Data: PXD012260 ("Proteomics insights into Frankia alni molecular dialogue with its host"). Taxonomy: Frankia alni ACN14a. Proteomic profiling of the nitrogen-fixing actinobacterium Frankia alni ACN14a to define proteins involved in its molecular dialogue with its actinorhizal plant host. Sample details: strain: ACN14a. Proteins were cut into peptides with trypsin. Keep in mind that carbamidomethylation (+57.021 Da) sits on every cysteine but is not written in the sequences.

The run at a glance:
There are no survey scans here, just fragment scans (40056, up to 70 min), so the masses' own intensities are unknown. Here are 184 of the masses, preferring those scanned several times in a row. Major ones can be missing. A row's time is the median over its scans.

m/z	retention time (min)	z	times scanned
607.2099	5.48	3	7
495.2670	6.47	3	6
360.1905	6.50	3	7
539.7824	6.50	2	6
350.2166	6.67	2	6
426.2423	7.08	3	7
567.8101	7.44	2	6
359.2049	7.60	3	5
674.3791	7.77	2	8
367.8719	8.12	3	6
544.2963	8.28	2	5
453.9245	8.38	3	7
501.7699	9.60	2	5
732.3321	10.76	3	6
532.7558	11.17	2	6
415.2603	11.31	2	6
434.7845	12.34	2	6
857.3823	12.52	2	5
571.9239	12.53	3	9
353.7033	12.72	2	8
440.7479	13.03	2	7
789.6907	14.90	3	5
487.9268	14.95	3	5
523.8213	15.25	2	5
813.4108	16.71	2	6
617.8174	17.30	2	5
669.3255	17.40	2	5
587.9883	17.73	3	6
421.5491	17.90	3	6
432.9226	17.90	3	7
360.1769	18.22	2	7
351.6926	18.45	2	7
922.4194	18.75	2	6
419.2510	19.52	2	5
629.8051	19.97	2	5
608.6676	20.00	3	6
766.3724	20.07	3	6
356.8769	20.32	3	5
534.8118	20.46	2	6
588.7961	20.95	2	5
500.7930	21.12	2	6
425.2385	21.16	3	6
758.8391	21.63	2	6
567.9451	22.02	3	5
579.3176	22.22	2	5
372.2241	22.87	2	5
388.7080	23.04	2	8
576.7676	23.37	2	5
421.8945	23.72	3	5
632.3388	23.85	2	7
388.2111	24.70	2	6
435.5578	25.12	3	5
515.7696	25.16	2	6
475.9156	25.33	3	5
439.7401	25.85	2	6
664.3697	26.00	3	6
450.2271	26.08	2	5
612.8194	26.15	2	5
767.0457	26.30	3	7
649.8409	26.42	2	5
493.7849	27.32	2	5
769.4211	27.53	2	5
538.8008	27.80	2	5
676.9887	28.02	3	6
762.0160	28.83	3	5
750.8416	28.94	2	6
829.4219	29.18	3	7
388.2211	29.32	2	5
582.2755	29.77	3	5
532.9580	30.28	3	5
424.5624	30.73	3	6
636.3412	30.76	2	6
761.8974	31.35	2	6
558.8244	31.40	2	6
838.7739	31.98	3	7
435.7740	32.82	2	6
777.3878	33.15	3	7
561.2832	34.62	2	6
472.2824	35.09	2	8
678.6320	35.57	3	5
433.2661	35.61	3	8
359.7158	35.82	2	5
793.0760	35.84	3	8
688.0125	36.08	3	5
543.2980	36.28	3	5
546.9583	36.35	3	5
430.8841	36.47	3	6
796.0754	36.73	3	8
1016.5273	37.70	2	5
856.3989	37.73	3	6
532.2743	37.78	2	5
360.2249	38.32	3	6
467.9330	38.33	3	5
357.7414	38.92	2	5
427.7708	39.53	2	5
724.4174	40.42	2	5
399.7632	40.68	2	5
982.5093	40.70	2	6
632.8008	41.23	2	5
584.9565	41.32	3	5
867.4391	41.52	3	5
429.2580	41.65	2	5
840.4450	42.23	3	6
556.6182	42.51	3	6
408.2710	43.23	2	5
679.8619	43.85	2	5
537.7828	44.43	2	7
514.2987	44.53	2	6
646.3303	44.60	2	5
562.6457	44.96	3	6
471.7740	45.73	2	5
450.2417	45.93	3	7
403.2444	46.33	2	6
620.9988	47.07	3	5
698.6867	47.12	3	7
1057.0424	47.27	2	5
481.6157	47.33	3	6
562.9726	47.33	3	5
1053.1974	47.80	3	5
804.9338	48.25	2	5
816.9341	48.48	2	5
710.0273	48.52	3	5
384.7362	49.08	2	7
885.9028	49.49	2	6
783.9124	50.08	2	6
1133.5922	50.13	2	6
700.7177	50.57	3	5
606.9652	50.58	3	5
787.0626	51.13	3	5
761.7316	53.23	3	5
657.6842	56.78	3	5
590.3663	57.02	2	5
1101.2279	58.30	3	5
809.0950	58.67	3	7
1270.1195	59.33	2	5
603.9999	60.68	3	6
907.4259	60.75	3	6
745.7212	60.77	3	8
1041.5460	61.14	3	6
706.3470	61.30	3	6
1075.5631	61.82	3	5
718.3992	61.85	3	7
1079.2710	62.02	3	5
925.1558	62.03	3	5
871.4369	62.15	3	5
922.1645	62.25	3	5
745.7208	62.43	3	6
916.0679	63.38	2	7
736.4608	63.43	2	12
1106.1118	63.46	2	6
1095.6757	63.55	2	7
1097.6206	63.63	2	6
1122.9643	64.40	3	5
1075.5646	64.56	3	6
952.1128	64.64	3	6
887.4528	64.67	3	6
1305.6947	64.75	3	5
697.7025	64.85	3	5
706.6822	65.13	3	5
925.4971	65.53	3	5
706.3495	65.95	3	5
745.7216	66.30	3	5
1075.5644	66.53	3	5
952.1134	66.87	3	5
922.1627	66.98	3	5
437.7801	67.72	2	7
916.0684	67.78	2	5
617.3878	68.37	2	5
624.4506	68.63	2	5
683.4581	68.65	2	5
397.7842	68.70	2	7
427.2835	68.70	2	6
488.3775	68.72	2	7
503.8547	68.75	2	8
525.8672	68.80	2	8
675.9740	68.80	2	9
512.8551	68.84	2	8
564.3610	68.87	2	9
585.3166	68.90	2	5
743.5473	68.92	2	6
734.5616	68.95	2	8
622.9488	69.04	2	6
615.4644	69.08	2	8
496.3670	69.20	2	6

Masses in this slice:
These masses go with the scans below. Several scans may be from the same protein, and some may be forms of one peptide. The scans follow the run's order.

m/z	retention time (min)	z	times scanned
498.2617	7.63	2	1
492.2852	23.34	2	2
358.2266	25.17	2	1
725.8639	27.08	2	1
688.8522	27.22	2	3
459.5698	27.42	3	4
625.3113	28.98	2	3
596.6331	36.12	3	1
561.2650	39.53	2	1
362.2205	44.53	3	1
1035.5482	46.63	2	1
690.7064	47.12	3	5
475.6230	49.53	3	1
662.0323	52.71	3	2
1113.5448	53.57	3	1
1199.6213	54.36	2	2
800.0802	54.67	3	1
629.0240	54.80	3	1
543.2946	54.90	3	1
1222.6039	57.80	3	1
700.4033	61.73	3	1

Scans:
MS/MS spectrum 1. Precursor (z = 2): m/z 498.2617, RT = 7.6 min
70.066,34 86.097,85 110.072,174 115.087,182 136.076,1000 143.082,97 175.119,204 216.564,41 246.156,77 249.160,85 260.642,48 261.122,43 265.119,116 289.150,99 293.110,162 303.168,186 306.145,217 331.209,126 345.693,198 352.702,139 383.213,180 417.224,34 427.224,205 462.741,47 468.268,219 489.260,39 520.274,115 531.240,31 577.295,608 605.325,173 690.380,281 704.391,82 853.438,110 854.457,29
Candidate: AAYLGHHAR
Posterior probability: 0.99
Other possibilities: none
Source protein: Fatty acyl coA reductase (FRAAL3759, Q0RJB0)
Fragment annotation:
mz,ion
136.076,immonium Y
577.295,y5+
690.380,y6+
306.145,b3+
427.224,y7++
175.119,y1+
345.693,y6++
115.087,a2+
383.213,y3+
110.072,immonium H
520.274,y4+
853.438,y7+
289.150,y5++
143.082,b2+
86.097,immonium L/I
246.156,y2+
260.642,y4++
462.741,y8++
489.260,parent-H2O++

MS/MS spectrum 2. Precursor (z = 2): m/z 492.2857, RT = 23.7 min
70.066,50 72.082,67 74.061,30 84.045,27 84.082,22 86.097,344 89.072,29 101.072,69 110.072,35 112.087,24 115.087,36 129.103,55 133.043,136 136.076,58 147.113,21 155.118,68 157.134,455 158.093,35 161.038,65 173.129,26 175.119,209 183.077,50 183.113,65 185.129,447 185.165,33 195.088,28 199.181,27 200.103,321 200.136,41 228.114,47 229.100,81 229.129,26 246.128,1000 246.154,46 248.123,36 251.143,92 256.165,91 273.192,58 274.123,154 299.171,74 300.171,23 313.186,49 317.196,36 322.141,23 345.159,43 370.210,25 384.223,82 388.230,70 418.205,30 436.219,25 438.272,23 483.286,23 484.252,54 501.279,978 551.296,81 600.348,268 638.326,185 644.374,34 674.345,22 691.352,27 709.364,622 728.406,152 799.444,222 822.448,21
Candidate: ALAQVPASAR
Posterior probability: 0.99
Other possibilities: none
Source protein: Fatty acyl coA reductase (FRAAL3759, Q0RJB0)
Fragment annotation:
mz,ion
501.279,y5+
157.134,a2+
185.129,b2+
86.097,immonium L/I
200.103,internal AQ
600.348,y6+
799.444,y8+
175.119,y1+
728.406,y7+
251.143,y5++
256.165,b3+
384.223,b4+
299.171,internal AQV
101.072,immonium Q
72.082,immonium V
484.252,y5-NH3+
70.066,immonium P
313.186,internal LAQ
246.154,y2+
158.093,y1-NH3+
84.045,immonium Q-NH3
229.129,y2-NH3+
112.087,immonium R-NH3
Apparently also in the isolation window: CIASYAAAR (2+, m/z 491.74): b2+ 274.123, y3+ 317.196, b3+ 345.159, y4+ 388.230, y5+ 551.296, y6+ 638.326, y7+ 709.364, y8+ 822.448

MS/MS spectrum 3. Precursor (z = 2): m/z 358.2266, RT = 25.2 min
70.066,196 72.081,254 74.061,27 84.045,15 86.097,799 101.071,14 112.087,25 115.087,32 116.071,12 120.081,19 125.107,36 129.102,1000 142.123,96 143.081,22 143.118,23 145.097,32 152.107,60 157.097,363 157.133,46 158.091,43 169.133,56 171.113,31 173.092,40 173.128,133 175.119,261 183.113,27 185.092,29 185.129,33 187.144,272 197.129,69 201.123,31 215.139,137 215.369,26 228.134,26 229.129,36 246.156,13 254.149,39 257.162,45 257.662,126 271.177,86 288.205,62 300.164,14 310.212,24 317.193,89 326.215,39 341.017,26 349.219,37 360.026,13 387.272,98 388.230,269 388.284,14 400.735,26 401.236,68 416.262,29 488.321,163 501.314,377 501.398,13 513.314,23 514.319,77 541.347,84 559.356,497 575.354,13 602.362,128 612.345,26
Candidate: LTLAAAR
Posterior probability: 0.99
Other possibilities: none
Source protein: 3-hydroxyacyl-CoA dehydrogenase type II (Short-chain type dehydrogenase/reductase) (FRAAL3518, Q0RJZ9)
Fragment annotation:
mz,ion
86.097,immonium L/I
501.314,y5+
187.144,a2+
388.230,y4+
175.119,y1+
215.139,b2+
602.362,y6+
317.193,y3+
197.129,b2-H2O+
158.091,y1-NH3+
349.219,parent-H2O++
229.129,y2-NH3+
74.061,immonium T
112.087,immonium R-NH3
310.212,b3-H2O+
300.164,y3-NH3+
246.156,y2+

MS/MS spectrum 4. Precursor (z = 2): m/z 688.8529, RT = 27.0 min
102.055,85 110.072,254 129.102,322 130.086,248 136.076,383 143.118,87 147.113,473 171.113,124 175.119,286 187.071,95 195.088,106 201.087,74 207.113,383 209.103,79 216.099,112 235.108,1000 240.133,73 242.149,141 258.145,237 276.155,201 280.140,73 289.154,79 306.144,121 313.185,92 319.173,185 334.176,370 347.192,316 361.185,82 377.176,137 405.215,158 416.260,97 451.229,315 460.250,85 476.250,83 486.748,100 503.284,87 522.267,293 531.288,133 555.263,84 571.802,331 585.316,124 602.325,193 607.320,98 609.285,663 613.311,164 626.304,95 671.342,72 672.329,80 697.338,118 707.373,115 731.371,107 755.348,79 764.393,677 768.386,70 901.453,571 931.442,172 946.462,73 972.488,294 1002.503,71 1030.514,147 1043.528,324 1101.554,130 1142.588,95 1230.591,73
Candidate: YAVAAHGGFGVAEK
Posterior probability: 0.99
Other possibilities: none
Source protein: 3-hydroxyacyl-CoA dehydrogenase type II (Short-chain type dehydrogenase/reductase) (FRAAL3518, Q0RJZ9)
Fragment annotation:
mz,ion
235.108,b2+
764.393,y8+
901.453,y9+
147.113,y1+
136.076,immonium Y
207.113,a2+
334.176,b3+
571.802,y12++
1043.528,y11+
129.102,y1-H2O+
347.192,y3+
451.229,y9++
972.488,y10+
522.267,y11++
110.072,immonium H
130.086,y1-NH3+
258.145,y2-H2O+
276.155,y2+
931.442,b10+
613.311,b6+
405.215,b4+
1030.514,b11+
242.149,internal AVA
1101.554,b12+
171.113,internal AV
585.316,a6+
707.373,y7+
195.088,internal HG
486.748,y10++
607.320,y13++
1142.588,y12+
313.185,internal AVAA
503.284,y5+
143.118,internal AV-CO
102.055,immonium E
476.250,b5+
361.185,internal GFGV
209.103,internal AH
201.087,internal AE
1230.591,b13+
280.140,internal AAH

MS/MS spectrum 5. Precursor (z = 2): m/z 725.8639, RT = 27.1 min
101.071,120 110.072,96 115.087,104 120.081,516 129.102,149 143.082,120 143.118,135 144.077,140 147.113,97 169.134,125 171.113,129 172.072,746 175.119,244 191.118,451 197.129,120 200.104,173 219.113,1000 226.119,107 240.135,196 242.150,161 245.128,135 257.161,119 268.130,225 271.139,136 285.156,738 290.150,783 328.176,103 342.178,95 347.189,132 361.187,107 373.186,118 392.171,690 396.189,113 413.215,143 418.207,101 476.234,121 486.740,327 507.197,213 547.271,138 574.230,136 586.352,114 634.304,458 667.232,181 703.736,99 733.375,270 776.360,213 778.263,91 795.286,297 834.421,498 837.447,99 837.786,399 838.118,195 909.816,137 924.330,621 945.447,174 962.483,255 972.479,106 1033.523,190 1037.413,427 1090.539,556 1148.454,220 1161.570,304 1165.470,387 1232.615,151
Candidate: FAAAGAQTVSAEAEK
Posterior probability: 0.99
Other possibilities: none
Source protein: Fatty acyl coA reductase (FRAAL3759, Q0RJB0)
Fragment annotation:
mz,ion
219.113,b2+
290.150,b3+
1090.539,y11+
120.081,immonium F
834.421,y8+
634.304,y6+
191.118,a2+
1161.570,y12+
733.375,y7+
962.483,y9+
1033.523,y10+
945.447,y9-NH3+
200.104,internal AAG
1232.615,y13+
129.102,y1-H2O+
547.271,y5+
271.139,internal AAAG
347.189,y3+
476.234,y4+
101.071,immonium Q
361.187,b4+
418.207,b5+
147.113,y1+
Apparently also in the isolation window: NGIQIEQCDGCR (2+, m/z 725.31): b2+ 172.072, y1+ 175.119, b3+ 285.156, y3+ 392.171, b4+ 413.215, y4+ 507.197, y5+ 667.232, y6+ 795.286, y7+ 924.330, y8+ 1037.413, y9+ 1165.470

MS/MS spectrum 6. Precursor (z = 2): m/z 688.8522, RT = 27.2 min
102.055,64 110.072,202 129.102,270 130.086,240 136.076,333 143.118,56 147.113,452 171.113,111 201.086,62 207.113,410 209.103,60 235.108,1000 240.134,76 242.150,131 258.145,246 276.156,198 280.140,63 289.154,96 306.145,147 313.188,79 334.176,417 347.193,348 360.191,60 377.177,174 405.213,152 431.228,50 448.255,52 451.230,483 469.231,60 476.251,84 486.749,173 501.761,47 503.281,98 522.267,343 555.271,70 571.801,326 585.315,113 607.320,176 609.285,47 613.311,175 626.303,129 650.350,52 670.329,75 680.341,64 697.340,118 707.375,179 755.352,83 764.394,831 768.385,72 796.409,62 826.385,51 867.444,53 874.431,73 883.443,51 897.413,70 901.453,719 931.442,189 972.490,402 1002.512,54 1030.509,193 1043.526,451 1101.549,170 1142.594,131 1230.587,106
The same precursor as scan 4 and at about the same time. Recurring here: scan 4's y9++, y10+, y10++, y11+, y11++, y12+, y12++ and y13++.
Candidate: YAVAAHGGFGVAEK
Posterior probability: 0.99
Other possibilities: none
Source protein: 3-hydroxyacyl-CoA dehydrogenase type II (Short-chain type dehydrogenase/reductase) (FRAAL3518, Q0RJZ9)
Fragment annotation:
mz,ion
235.108,b2+
764.394,y8+
901.453,y9+
451.230,y9++
147.113,y1+
1043.526,y11+
334.176,b3+
207.113,a2+
972.490,y10+
347.193,y3+
522.267,y11++
136.076,immonium Y
571.801,y12++
129.102,y1-H2O+
258.145,y2-H2O+
130.086,y1-NH3+
110.072,immonium H
276.156,y2+
1030.509,b11+
931.442,b10+
707.375,y7+
607.320,y13++
613.311,b6+
486.749,y10++
1101.549,b12+
405.213,b4+
242.150,internal AVA
1142.594,y12+
585.315,a6+
171.113,internal AV
1230.587,b13+
503.281,y5+
476.251,b5+
313.188,internal AVAA
670.329,b7+
102.055,immonium E
680.341,parent-NH3++
280.140,internal AAH
201.086,internal AE
209.103,internal AH
143.118,internal AV-CO
1002.512,a11+
448.255,a5+
650.350,y6+
883.443,y9-H2O+

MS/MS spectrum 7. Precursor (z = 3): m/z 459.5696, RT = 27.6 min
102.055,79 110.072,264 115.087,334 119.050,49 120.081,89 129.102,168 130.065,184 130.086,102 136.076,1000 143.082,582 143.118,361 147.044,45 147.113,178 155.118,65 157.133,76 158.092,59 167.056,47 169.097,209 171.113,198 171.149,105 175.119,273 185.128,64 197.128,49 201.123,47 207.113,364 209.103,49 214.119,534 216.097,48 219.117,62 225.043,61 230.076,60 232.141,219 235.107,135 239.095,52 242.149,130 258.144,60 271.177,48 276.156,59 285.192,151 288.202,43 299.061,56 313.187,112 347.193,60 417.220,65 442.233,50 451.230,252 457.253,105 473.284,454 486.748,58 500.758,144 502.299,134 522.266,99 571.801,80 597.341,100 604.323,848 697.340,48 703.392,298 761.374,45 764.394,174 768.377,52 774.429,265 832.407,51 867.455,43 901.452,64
Same neutral mass as scan 6, at another charge and at about the same time. Recurring here: scan 6's y2+, y3+, y8+, y9+, y9++, y10++, y11++ and y12++.
Candidate: YAVAAHGGFGVAEK
Posterior probability: 0.99
Other possibilities: none
Source protein: 3-hydroxyacyl-CoA dehydrogenase type II (Short-chain type dehydrogenase/reductase) (FRAAL3518, Q0RJZ9)
Fragment annotation:
mz,ion
136.076,immonium Y
207.113,a2+
110.072,immonium H
451.230,y9++
147.113,y1+
764.394,y8+
129.102,y1-H2O+
235.107,b2+
242.149,internal AVA
313.187,internal AVAA
130.086,y1-NH3+
522.266,y11++
120.081,immonium F
571.801,y12++
102.055,immonium E
901.452,y9+
258.144,y2-H2O+
347.193,y3+
276.156,y2+
486.748,y10++

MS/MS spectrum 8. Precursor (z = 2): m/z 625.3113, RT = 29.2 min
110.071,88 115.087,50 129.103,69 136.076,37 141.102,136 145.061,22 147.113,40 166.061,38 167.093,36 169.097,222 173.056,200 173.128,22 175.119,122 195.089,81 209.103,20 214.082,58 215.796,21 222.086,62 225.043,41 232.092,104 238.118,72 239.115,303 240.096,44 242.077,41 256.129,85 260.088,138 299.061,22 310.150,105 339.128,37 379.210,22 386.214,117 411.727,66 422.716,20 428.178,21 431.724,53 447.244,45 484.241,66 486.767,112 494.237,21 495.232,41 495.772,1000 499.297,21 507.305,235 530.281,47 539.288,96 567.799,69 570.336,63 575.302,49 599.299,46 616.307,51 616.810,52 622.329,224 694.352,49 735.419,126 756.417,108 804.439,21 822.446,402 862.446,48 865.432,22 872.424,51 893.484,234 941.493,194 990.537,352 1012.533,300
Candidate: DGSPASLDGFRK
Posterior probability: 0.99
Other possibilities: none
Source protein: 3-hydroxyacyl-CoA dehydrogenase type II (Short-chain type dehydrogenase/reductase) (FRAAL3518, Q0RJZ9)
Fragment annotation:
mz,ion
495.772,y9++
822.446,y7+
990.537,y9+
507.305,y4+
893.484,y8+
622.329,y5+
169.097,internal PA
173.056,b2+
260.088,b3+
141.102,internal PA-CO
735.419,y6+
486.767,y9-H2O++
232.092,a3+
539.288,y10++
256.129,internal SPA
238.118,internal SPA-H2O
567.799,y11++
129.103,y1-H2O+
484.241,internal PASLD
411.727,y7++
616.810,parent-H2O++ M+1
616.307,parent-H2O++
530.281,y10-H2O++
447.244,y8++
242.077,b3-H2O+
147.113,y1+
339.128,b4-H2O+
145.061,a2+
804.439,y7-H2O+
428.178,b5+

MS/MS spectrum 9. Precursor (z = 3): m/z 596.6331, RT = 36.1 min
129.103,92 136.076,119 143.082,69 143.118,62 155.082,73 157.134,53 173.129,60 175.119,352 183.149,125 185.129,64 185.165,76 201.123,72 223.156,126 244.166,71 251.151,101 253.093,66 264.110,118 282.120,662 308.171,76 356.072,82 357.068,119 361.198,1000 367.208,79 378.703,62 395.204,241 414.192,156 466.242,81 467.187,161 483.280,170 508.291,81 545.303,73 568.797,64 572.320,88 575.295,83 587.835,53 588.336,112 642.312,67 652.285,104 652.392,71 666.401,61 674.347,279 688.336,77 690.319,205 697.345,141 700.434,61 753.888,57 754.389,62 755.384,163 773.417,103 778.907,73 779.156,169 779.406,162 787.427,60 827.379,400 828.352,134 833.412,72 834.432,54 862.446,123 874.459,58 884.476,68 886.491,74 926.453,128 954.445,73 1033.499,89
Candidate: SGHIAEGPLVHDVDWR
Posterior probability: 0.99
Other possibilities: none
Source protein: Fatty acyl coA reductase (FRAAL3759, Q0RJB0)
Fragment annotation:
mz,ion
361.198,y2+
282.120,b3+
827.379,y6+
175.119,y1+
395.204,b4+
690.319,y5+
467.187,internal HDVD
414.192,y6++
697.345,y12++
926.453,y7+
223.156,internal HI-CO
862.446,b9+
264.110,b3-H2O+
251.151,internal HI
575.295,y4+
466.242,b5+
367.208,a4+
688.336,y12-H2O++
308.171,internal GHI
155.082,internal GP
253.093,internal HD
185.129,internal IA
568.797,y9++
754.389,y13++ M+1
753.888,y13++
157.134,internal IA-CO

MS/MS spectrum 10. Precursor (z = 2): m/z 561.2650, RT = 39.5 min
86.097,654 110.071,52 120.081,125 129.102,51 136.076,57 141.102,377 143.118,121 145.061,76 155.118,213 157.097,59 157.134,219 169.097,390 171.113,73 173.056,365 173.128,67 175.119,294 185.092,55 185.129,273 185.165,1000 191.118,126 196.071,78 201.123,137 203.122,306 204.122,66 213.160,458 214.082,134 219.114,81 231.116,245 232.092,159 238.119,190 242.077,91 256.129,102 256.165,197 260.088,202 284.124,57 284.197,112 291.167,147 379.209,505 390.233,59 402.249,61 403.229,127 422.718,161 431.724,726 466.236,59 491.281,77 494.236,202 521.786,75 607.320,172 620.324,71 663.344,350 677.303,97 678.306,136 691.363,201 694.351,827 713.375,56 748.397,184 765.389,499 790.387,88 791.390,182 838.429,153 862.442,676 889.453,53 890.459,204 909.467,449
Relative to scan 8, the neutral mass is about 128.09 Da lighter. The peaks in common include that scan's b2+ and b3+. Moved by the same mass: that scan's y4+ to 379.209 (y3+ here), y5+ to 494.236 (y4+ here), y6+ to 607.320 (y5+ here), y7+ to 694.351 (y6+ here), y8+ to 765.389 (y7+ here).
Candidate: DGSPASLDGFR
Posterior probability: 0.99
Other possibilities: none
Source protein: 3-hydroxyacyl-CoA dehydrogenase type II (Short-chain type dehydrogenase/reductase) (FRAAL3518, Q0RJZ9)
Fragment annotation:
mz,ion
694.351,y6+
431.724,y8++
862.442,y8+
86.097,immonium L/I
379.209,y3+
765.389,y7+
169.097,internal PA
141.102,internal PA-CO
173.056,b2+
175.119,y1+
260.088,b3+
494.236,y4+
238.119,internal SPA-H2O
607.320,y5+
422.718,y8-H2O++
232.092,a3+
201.123,internal SL
120.081,immonium F
256.129,internal SPA
242.077,b3-H2O+
145.061,a2+
173.128,internal SL-CO
157.097,internal SP-CO
466.236,y9-H2O++
185.092,internal SP

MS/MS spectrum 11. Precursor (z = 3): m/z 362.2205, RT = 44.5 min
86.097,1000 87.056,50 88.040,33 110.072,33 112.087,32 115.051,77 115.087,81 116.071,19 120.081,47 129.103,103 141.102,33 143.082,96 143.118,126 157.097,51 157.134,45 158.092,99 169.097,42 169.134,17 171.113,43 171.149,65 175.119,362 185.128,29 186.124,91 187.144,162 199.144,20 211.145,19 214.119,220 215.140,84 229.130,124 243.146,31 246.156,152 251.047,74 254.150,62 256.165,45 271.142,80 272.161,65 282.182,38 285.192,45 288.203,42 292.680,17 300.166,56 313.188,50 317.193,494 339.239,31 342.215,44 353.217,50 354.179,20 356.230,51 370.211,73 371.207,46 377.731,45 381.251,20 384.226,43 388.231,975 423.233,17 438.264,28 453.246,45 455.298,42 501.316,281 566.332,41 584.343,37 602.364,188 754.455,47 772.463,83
Relative to scan 3, the neutral mass is about 369.20 Da heavier. Shared peaks include that scan's y1+, y2+, y3+, y4+, y5+ and y6+. Moved by the same mass: scan 3's b2+ to 584.343 (b7+ here).
Candidate: GGVVGLTLAAAR
Posterior probability: 0.99
Other possibilities: none
Source protein: 3-hydroxyacyl-CoA dehydrogenase type II (Short-chain type dehydrogenase/reductase) (FRAAL3518, Q0RJZ9)
Fragment annotation:
mz,ion
86.097,immonium L/I
388.231,y4+
317.193,y3+
175.119,y1+
501.316,y5+
214.119,b3+
602.364,y6+
187.144,internal LT-CO
246.156,y2+
143.118,internal GL-CO
229.130,y2-NH3+
129.103,internal GV-CO
158.092,y1-NH3+
143.082,internal AA
186.124,a3+
215.140,internal LT
772.463,y8+
115.087,internal AA-CO
115.051,b2+
370.211,b5+
272.161,internal GLT
171.149,internal VV-CO
254.150,internal GLT-H2O
300.166,y3-NH3+
157.097,internal GV
87.056,a2+
313.188,b4+
754.455,y8-H2O+
371.207,y4-NH3+
256.165,internal GVV
285.192,a4+
157.134,internal LA-CO
377.731,y8-H2O++
342.215,a5+
171.113,internal GL
566.332,b7-H2O+
584.343,b7+
112.087,immonium R-NH3
185.128,internal LA
199.144,internal VV
292.680,y6-H2O++

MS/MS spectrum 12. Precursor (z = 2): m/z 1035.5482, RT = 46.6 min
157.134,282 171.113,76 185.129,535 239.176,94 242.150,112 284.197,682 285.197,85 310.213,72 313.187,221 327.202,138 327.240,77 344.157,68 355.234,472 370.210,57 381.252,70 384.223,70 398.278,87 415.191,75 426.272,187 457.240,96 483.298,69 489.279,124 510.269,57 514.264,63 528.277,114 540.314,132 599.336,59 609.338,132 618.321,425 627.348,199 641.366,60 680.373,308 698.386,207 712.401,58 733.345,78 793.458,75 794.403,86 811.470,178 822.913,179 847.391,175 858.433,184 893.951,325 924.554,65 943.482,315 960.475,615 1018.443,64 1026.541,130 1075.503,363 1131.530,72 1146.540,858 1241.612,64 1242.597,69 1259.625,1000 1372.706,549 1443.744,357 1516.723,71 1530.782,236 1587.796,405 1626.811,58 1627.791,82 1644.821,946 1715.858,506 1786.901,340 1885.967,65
Candidate: AIVAAGGSAIIADLNDERGEK
Posterior probability: 0.99
Other possibilities: none
Source protein: 3-hydroxyacyl-CoA dehydrogenase type II (Short-chain type dehydrogenase/reductase) (FRAAL3518, Q0RJZ9)
Fragment annotation:
mz,ion
1259.625,y11+
1644.821,y16+
1146.540,y10+
284.197,b3+
960.475,y8+
1372.706,y12+
185.129,b2+
1715.858,y17+
355.234,b4+
618.321,y5+
1587.796,y15+
1075.503,y9+
1443.744,y13+
1786.901,y18+
893.951,y18++
943.482,y19++
680.373,b9-H2O+
157.134,a2+
1530.782,y14+
698.386,b9+
627.348,b8+
426.272,b5+
858.433,y17++
822.913,y16++
811.470,b10+
847.391,y7+
540.314,b7+
609.338,b8-H2O+
1026.541,parent-H2O++
489.279,y4+
242.150,internal VAA
398.278,a5+
794.403,y15++
1627.791,y16-NH3+
733.345,y6+
327.240,a4+
171.113,internal VA
793.458,b10-H2O+
1242.597,y11-NH3+
483.298,b6+
1885.967,y19+
924.554,b11+
1241.612,y11-H2O+
1626.811,y16-H2O+

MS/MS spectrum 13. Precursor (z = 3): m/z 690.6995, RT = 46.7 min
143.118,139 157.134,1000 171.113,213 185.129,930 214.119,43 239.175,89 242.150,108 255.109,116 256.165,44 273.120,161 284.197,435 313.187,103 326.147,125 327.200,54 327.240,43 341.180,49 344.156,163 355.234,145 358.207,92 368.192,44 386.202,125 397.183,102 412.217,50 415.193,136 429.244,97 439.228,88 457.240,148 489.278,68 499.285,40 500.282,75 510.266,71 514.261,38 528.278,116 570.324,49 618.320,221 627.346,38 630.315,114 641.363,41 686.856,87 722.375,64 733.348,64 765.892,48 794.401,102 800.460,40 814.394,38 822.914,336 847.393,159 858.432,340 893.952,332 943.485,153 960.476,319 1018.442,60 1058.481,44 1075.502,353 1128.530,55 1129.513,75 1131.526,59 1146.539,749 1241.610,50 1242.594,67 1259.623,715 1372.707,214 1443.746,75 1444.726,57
The same neutral mass as scan 12, at another charge and at about the same time. Recurring here: that scan's y11+, y12+, y13+, y15++, y16++, y17++, y18++ and y19++.
Candidate: AIVAAGGSAIIADLNDERGEK
Posterior probability: 0.99
Other possibilities: none
Source protein: 3-hydroxyacyl-CoA dehydrogenase type II (Short-chain type dehydrogenase/reductase) (FRAAL3518, Q0RJZ9)
Fragment annotation:
mz,ion
157.134,a2+
185.129,b2+
1146.539,y10+
1259.623,y11+
284.197,b3+
1075.502,y9+
858.432,y17++
822.914,y16++
893.952,y18++
960.476,y8+
618.320,y5+
1372.707,y12+
171.113,internal VA
273.120,internal AGGS
847.393,y7+
943.485,y19++
355.234,b4+
143.118,internal VA-CO
415.193,y7-H2O++
630.315,y11++
242.150,internal VAA
794.401,y15++
686.856,y12++
1129.513,y10-NH3+
1443.746,y13+
489.278,y4+
1242.594,y11-NH3+
722.375,y13++
733.348,y6+
1128.530,y10-H2O+
1241.610,y11-H2O+
765.892,y14++
1058.481,y9-NH3+
327.240,a4+
814.394,y16-NH3++
627.346,b8+

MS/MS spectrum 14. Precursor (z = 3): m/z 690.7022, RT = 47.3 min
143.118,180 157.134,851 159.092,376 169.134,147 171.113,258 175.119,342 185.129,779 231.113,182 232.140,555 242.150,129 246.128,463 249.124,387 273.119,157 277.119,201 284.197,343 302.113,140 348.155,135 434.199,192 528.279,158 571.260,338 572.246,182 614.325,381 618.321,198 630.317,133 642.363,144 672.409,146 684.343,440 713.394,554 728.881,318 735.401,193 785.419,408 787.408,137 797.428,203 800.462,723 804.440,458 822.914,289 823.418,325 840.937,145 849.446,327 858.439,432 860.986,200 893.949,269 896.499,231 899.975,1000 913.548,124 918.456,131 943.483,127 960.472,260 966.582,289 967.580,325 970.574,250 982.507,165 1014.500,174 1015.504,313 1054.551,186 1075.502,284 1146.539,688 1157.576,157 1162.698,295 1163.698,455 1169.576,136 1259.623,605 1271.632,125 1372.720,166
The same neutral mass as scan 12, at another charge. The peaks in common include that scan's y8+, y9+, y10+, y11+, y16++, y17++, y18++ and y19++.
Candidate: AIVAAGGSAIIADLNDERGEK
Posterior probability: 0.99
Other possibilities: none
Source protein: 3-hydroxyacyl-CoA dehydrogenase type II (Short-chain type dehydrogenase/reductase) (FRAAL3518, Q0RJZ9)
Fragment annotation:
mz,ion
157.134,a2+
185.129,b2+
1146.539,y10+
1259.623,y11+
858.439,y17++
284.197,b3+
823.418,y16++ M+1
822.914,y16++
1075.502,y9+
893.949,y18++
960.472,y8+
618.321,y5+
273.119,internal AGGS
630.317,y11++
242.150,internal VAA
943.483,y19++
Apparently also in the isolation window: GRESAIVWDAGQLLHSDGR (3+, m/z 689.68): y1+ 175.119, y2+ 232.140, y4+ 434.199, y5+ 571.260, b6+ 614.325, y6+ 684.343, b7+ 713.394, y7+ 797.428, y9+ 982.507, b9+ 1014.500

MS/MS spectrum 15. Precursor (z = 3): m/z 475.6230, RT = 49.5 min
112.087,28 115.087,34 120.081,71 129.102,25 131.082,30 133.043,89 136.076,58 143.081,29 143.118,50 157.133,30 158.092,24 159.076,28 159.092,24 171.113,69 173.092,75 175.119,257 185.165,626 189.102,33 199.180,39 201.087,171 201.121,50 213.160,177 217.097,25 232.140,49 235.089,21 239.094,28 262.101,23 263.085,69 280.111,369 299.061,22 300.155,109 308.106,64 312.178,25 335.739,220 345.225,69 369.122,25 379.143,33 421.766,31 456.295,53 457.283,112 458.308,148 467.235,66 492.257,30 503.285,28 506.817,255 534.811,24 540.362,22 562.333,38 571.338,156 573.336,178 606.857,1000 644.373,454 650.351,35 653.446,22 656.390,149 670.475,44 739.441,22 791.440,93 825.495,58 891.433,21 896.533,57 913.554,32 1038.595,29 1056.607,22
Candidate: LVAEVAGDILLRR
Posterior probability: 0.99
Other possibilities: none
Source protein: Fatty acyl coA reductase (FRAAL3759, Q0RJB0)
Fragment annotation:
mz,ion
606.857,y11++
185.165,a2+
175.119,y1+
506.817,y9++
335.739,y5++
213.160,b2+
201.087,internal AE
571.338,y10++
656.390,y12++
457.283,y8++
300.155,internal VAE
173.092,internal AE-CO
171.113,internal VA
825.495,y7-NH3+
896.533,y8-NH3+
143.118,internal VA-CO
670.475,y5+
562.333,y10-H2O++
913.554,y8+
421.766,y7++
112.087,immonium R-NH3
158.092,y1-NH3+
540.362,y4-NH3+
653.446,y5-NH3+

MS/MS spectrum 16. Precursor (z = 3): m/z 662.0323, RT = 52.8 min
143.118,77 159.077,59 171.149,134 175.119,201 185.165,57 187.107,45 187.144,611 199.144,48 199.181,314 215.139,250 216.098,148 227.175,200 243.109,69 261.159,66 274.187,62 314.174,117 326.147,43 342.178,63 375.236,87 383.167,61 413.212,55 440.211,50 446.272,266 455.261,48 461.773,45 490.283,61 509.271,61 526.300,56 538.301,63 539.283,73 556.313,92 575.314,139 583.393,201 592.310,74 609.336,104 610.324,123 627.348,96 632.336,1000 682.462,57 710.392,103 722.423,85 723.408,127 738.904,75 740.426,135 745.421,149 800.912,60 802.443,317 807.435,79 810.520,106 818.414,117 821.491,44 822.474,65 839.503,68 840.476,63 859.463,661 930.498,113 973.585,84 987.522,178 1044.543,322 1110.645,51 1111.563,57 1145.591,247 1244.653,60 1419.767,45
Candidate: TLAGNVALVTGGAGGLGEATVR
Posterior probability: 0.99
Other possibilities: none
Source protein: 3-hydroxyacyl-CoA dehydrogenase type II (Short-chain type dehydrogenase/reductase) (FRAAL3518, Q0RJZ9)
Fragment annotation:
mz,ion
632.336,y6+
859.463,y9+
187.144,a2+
1044.543,y12+
802.443,y8+
446.272,y4+
215.139,b2+
1145.591,y13+
175.119,y1+
987.522,y11+
745.421,y7+
216.098,internal TGG
575.314,y5+
740.426,b8+
723.408,b8-NH3+
610.324,b7-NH3+
930.498,y10+
609.336,b7-H2O+
627.348,b7+
556.313,b6+
375.236,y3+
722.423,b8-H2O+
539.283,b6-NH3+
243.109,internal AGN
839.503,b9+
822.474,b9-NH3+
342.178,internal AGNV
538.301,b6-H2O+
274.187,y2+
1244.653,y14+
159.077,internal TG
440.211,b5-NH3+
821.491,b9-H2O+

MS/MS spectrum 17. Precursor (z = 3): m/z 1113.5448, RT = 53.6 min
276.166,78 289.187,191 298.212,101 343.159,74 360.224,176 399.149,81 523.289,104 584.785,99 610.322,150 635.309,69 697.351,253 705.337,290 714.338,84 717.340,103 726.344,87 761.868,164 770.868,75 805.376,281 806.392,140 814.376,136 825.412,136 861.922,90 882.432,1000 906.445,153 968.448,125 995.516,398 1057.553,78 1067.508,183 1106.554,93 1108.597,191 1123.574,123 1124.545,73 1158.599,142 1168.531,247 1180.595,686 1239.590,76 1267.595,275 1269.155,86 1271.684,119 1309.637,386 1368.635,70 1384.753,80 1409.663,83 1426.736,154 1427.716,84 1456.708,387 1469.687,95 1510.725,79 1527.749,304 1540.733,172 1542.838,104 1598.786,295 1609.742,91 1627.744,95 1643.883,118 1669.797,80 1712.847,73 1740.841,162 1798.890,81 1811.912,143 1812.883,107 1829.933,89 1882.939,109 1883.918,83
Candidate: AEPGEDGERGAVVTTASIAAFEGQIGQSSYAAAK
Posterior probability: 0.99
Other possibilities: none
Source protein: 3-hydroxyacyl-CoA dehydrogenase type II (Short-chain type dehydrogenase/reductase) (FRAAL3518, Q0RJZ9)
Fragment annotation:
mz,ion
882.432,y9+
1180.595,y12+
995.516,y10+
1456.708,y14+
1309.637,y13+
1527.749,y15+
1598.786,y16+
805.376,b17-H2O++
1267.595,b13+
697.351,y7+
1168.531,b12+
289.187,y3+
360.224,y4+
1540.733,b16+
761.868,b16-H2O++
1740.841,b18+
906.445,b19++
610.322,y6+
814.376,b17++
825.412,y8+
1123.574,y11+
1882.939,b20+
523.289,y5+
1627.744,b17+
1469.687,b15+
1106.554,y11-NH3+
1609.742,b17-H2O+
861.922,b18-H2O++
726.344,b15-H2O++
1269.155,y26-NH3++
399.149,internal PGED
1798.890,y18+
1510.725,y15-NH3+
1239.590,a13+
770.868,b16++
1712.847,a18+
1368.635,b14+

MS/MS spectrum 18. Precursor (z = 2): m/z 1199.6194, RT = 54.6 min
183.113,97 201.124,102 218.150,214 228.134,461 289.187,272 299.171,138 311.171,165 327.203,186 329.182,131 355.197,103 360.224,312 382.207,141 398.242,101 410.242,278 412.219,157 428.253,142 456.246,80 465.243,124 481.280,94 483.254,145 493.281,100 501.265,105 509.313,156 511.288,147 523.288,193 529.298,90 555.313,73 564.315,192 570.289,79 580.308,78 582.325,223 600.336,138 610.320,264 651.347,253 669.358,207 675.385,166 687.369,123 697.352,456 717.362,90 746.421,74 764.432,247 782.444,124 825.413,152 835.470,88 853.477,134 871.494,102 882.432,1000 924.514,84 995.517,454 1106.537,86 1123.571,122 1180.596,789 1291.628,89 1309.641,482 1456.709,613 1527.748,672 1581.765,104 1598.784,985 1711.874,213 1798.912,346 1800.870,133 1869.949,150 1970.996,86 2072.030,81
Compared with scan 17, the neutral mass is about 940.39 Da lighter. Shared peaks include that scan's y10+, y11+, y12+, y13+, y14+, y15+, y16+ and y18+. Moved by the same mass: scan 17's b13+ to 327.203 (b4+ here), b14+ to 428.253 (b5+ here), b15+ to 529.298 (b6+ here), b16+ to 600.336 (b7+ here), b17+ to 687.369 (b8+ here).
Candidate: GAVVTTASIAAFEGQIGQSSYAAAK
Posterior probability: 0.99
Other possibilities: none
Source protein: 3-hydroxyacyl-CoA dehydrogenase type II (Short-chain type dehydrogenase/reductase) (FRAAL3518, Q0RJZ9)
Fragment annotation:
mz,ion
882.432,y9+
1598.784,y16+
1180.596,y12+
1527.748,y15+
1456.709,y14+
1309.641,y13+
228.134,b3+
697.352,y7+
995.517,y10+
1798.912,y18+
360.224,y4+
410.242,b5-H2O+
289.187,y3+
610.320,y6+
582.325,b7-H2O+
218.150,y2+
1711.874,y17+
669.358,b8-H2O+
523.288,y5+
327.203,b4+
825.413,y8+
1869.949,y19+
511.288,b6-H2O+
428.253,b5+
299.171,internal GQI
600.336,b7+
853.477,b10-H2O+
782.444,b9-H2O+
687.369,b8+
1123.571,y11+
1581.765,y16-NH3+
871.494,b10+
201.124,y2-NH3+
529.298,b6+
1291.628,y13-H2O+
1970.996,y20+
924.514,b11-H2O+
2072.030,y21+

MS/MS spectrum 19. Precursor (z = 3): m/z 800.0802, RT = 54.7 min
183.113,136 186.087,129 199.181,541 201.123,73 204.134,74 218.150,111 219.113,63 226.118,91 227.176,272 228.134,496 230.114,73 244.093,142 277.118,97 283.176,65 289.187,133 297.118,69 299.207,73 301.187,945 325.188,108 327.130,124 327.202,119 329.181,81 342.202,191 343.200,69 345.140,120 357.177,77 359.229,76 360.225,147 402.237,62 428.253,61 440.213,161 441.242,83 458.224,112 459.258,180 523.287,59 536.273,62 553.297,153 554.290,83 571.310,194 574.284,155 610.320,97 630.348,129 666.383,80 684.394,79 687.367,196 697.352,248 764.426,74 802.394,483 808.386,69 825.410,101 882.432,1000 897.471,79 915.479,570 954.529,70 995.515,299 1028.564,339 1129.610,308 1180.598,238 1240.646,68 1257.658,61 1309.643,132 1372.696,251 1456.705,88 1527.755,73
The same neutral mass as scan 18, at another charge and at about the same time. Recurring here: scan 18's y7+, y8+, y9+, y10+, y12+, y13+, y14+ and y15+.
Candidate: GAVVTTASIAAFEGQIGQSSYAAAK
Posterior probability: 0.99
Other possibilities: none
Source protein: 3-hydroxyacyl-CoA dehydrogenase type II (Short-chain type dehydrogenase/reductase) (FRAAL3518, Q0RJZ9)
Fragment annotation:
mz,ion
882.432,y9+
228.134,b3+
995.515,y10+
697.352,y7+
1180.598,y12+
687.367,b8+
360.225,y4+
289.187,y3+
1309.643,y13+
327.202,b4+
218.150,y2+
825.410,y8+
610.320,y6+
1456.705,y14+
299.207,a4+
1527.755,y15+
201.123,y2-NH3+
808.386,y8-NH3+
343.200,y4-NH3+
428.253,b5+
1257.658,b14-H2O+
523.287,y5+
Apparently also in the isolation window: LLDQTLIDLDGTPGK (2+, m/z 799.94): y2+ 204.134, b2+ 227.176, y3+ 301.187, b3+ 342.202, y4+ 402.237, y5+ 459.258, b5+ 571.310, y6+ 574.284, b6+ 684.394, y8+ 802.394, y9+ 915.479, y10+ 1028.564, y11+ 1129.610, y13+ 1372.696

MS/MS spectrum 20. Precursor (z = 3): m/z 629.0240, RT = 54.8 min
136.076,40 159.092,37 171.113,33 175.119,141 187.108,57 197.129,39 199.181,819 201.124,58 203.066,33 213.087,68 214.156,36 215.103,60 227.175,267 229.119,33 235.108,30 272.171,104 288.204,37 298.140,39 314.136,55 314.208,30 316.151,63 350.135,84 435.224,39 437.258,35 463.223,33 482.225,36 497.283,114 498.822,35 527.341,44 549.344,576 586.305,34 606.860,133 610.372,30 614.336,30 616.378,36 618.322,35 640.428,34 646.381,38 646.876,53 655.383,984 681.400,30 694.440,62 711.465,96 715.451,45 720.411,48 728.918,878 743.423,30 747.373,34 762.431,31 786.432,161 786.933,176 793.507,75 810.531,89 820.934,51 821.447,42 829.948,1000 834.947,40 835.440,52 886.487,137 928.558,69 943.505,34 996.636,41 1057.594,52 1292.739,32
Candidate: LLSDFPDTSVVALVRPR
Posterior probability: 0.99
Other possibilities: none
Source protein: Fatty acyl coA reductase (FRAAL3759, Q0RJB0)
Fragment annotation:
mz,ion
829.948,y15++
655.383,y12++
728.918,y13++
199.181,a2+
549.344,y10++
227.175,b2+
786.933,y14++ M+1
786.432,y14++
175.119,y1+
886.487,y16++
606.860,y11++
272.171,y2+
711.465,y6+
810.531,y7+
350.135,internal SDF
793.507,y7-NH3+
213.087,internal PD
316.151,internal LSD
694.440,y6-NH3+
201.124,internal LS
187.108,internal SV
314.136,internal PDT
646.876,y12-NH3++
820.934,y15-H2O++
720.411,y13-NH3++
527.341,y4+
996.636,y9+
298.140,internal LSD-H2O
646.381,y12-H2O++
498.822,y9++
640.428,y5+
171.113,internal VA
203.066,internal SD
1292.739,y12-NH3+
314.208,b3+

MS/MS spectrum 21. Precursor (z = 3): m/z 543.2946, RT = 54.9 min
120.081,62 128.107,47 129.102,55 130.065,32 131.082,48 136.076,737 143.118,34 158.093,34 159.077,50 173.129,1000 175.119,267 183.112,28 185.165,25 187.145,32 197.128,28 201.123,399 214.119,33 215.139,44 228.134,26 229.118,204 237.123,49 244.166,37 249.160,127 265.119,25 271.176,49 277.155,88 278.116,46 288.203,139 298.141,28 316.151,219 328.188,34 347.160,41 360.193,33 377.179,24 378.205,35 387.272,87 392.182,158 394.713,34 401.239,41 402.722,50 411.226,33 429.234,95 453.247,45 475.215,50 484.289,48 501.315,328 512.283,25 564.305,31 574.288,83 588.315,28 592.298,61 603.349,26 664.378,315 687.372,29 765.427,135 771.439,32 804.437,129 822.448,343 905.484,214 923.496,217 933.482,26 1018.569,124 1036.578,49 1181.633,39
Candidate: TVDLYLTGTYNVLR
Posterior probability: 0.99
Other possibilities: none
Source protein: 3-hydroxyacyl-CoA dehydrogenase type II (Short-chain type dehydrogenase/reductase) (FRAAL3518, Q0RJZ9)
Fragment annotation:
mz,ion
173.129,a2+
136.076,immonium Y
201.123,b2+
822.448,y7+
501.315,y4+
664.378,y5+
175.119,y1+
316.151,b3+
923.496,y8+
905.484,y8-H2O+
229.118,internal DL
392.182,internal DLY
288.203,y2+
765.427,y6+
804.437,y7-H2O+
249.160,internal LY-CO
1018.569,y9-H2O+
429.234,b4+
277.155,internal LY
387.272,y3+
574.288,b5-H2O+
592.298,b5+
159.077,internal TG
402.722,y7-H2O++
237.123,internal TY-CO
271.176,y2-NH3+
1036.578,y9+
131.082,internal TG-CO
484.289,y4-NH3+
278.116,internal YN
453.247,y8-H2O++
215.139,internal LT
401.239,a4+
1181.633,y10-H2O+
378.205,internal YLT
158.093,y1-NH3+
328.188,internal VDL
411.226,b4-H2O+
360.193,internal YLT-H2O
214.119,internal NV
187.145,internal LT-CO
564.305,a5+
687.372,b6-H2O+
183.112,b2-H2O+
298.141,b3-H2O+
197.128,internal LT-H2O
265.119,internal TY

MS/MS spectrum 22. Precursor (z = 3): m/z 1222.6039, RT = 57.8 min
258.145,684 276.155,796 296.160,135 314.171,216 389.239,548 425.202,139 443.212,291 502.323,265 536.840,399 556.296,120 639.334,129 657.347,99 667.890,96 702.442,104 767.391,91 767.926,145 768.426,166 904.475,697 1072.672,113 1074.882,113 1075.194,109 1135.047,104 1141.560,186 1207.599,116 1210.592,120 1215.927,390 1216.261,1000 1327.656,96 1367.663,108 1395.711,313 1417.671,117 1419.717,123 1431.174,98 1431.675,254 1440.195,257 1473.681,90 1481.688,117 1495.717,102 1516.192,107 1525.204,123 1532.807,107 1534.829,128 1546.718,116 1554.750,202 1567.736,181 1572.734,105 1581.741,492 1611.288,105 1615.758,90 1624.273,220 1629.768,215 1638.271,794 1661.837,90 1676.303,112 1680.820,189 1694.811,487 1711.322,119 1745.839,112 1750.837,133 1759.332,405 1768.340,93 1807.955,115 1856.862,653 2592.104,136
Candidate: none found

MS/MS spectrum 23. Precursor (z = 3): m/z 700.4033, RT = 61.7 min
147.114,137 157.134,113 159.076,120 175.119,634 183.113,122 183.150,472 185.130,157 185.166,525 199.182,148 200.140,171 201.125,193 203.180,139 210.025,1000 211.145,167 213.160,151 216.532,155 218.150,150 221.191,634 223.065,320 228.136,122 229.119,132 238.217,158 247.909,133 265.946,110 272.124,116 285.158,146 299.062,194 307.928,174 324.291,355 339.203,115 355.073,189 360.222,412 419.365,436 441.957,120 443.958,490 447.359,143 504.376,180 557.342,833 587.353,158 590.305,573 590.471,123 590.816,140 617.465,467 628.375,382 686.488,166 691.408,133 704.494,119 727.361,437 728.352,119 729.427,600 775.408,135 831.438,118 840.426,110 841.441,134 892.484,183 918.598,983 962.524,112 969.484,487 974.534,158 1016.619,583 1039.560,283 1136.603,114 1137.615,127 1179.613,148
Candidate: unknown

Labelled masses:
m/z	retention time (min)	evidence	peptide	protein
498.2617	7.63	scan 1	AAYLGHHAR	Fatty acyl coA reductase (Q0RJB0)
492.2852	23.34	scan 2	ALAQVPASAR	Fatty acyl coA reductase (Q0RJB0)
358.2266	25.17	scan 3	LTLAAAR	3-hydroxyacyl-CoA dehydrogenase type II (Short-chain type dehydrogenase/reductase) (Q0RJZ9)
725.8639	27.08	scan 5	FAAAGAQTVSAEAEK	Fatty acyl coA reductase (Q0RJB0)
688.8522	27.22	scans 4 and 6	YAVAAHGGFGVAEK	3-hydroxyacyl-CoA dehydrogenase type II (Short-chain type dehydrogenase/reductase) (Q0RJZ9)
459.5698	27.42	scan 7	YAVAAHGGFGVAEK	3-hydroxyacyl-CoA dehydrogenase type II (Short-chain type dehydrogenase/reductase) (Q0RJZ9)
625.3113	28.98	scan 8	DGSPASLDGFRK	3-hydroxyacyl-CoA dehydrogenase type II (Short-chain type dehydrogenase/reductase) (Q0RJZ9)
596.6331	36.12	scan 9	SGHIAEGPLVHDVDWR	Fatty acyl coA reductase (Q0RJB0)
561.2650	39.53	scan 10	DGSPASLDGFR	3-hydroxyacyl-CoA dehydrogenase type II (Short-chain type dehydrogenase/reductase) (Q0RJZ9)
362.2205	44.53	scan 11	GGVVGLTLAAAR	3-hydroxyacyl-CoA dehydrogenase type II (Short-chain type dehydrogenase/reductase) (Q0RJZ9)
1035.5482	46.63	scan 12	AIVAAGGSAIIADLNDERGEK	3-hydroxyacyl-CoA dehydrogenase type II (Short-chain type dehydrogenase/reductase) (Q0RJZ9)
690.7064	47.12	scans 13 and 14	AIVAAGGSAIIADLNDERGEK	3-hydroxyacyl-CoA dehydrogenase type II (Short-chain type dehydrogenase/reductase) (Q0RJZ9)
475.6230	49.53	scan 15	LVAEVAGDILLRR	Fatty acyl coA reductase (Q0RJB0)
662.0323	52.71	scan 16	TLAGNVALVTGGAGGLGEATVR	3-hydroxyacyl-CoA dehydrogenase type II (Short-chain type dehydrogenase/reductase) (Q0RJZ9)
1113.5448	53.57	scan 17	AEPGEDGERGAVVTTASIAAFEGQIGQSSYAAAK	3-hydroxyacyl-CoA dehydrogenase type II (Short-chain type dehydrogenase/reductase) (Q0RJZ9)
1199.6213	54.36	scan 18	GAVVTTASIAAFEGQIGQSSYAAAK	3-hydroxyacyl-CoA dehydrogenase type II (Short-chain type dehydrogenase/reductase) (Q0RJZ9)
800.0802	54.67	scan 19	GAVVTTASIAAFEGQIGQSSYAAAK	3-hydroxyacyl-CoA dehydrogenase type II (Short-chain type dehydrogenase/reductase) (Q0RJZ9)
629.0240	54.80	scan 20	LLSDFPDTSVVALVRPR	Fatty acyl coA reductase (Q0RJB0)
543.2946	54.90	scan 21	TVDLYLTGTYNVLR	3-hydroxyacyl-CoA dehydrogenase type II (Short-chain type dehydrogenase/reductase) (Q0RJZ9)
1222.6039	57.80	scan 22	unknown	-
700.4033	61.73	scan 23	unknown	-

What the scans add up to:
- Scans 1, 2, 5, 9, 15 and 20: 6 peptides of Fatty acyl coA reductase (FRAAL3759, Q0RJB0). These scans cover residues 56-72, 183-198, 232-246, 436-445, 623-635 and 703-711 of its 811 residues.
- Scans 3, 4, 6, 7, 8, 10, 11, 12, 13, 14, 16, 17, 18, 19 and 21: 10 peptides of 3-hydroxyacyl-CoA dehydrogenase type II (Short-chain type dehydrogenase/reductase) (FRAAL3518, Q0RJZ9). These scans cover residues 2-44, 81-94, 99-124 and 133-178 of its 256 residues.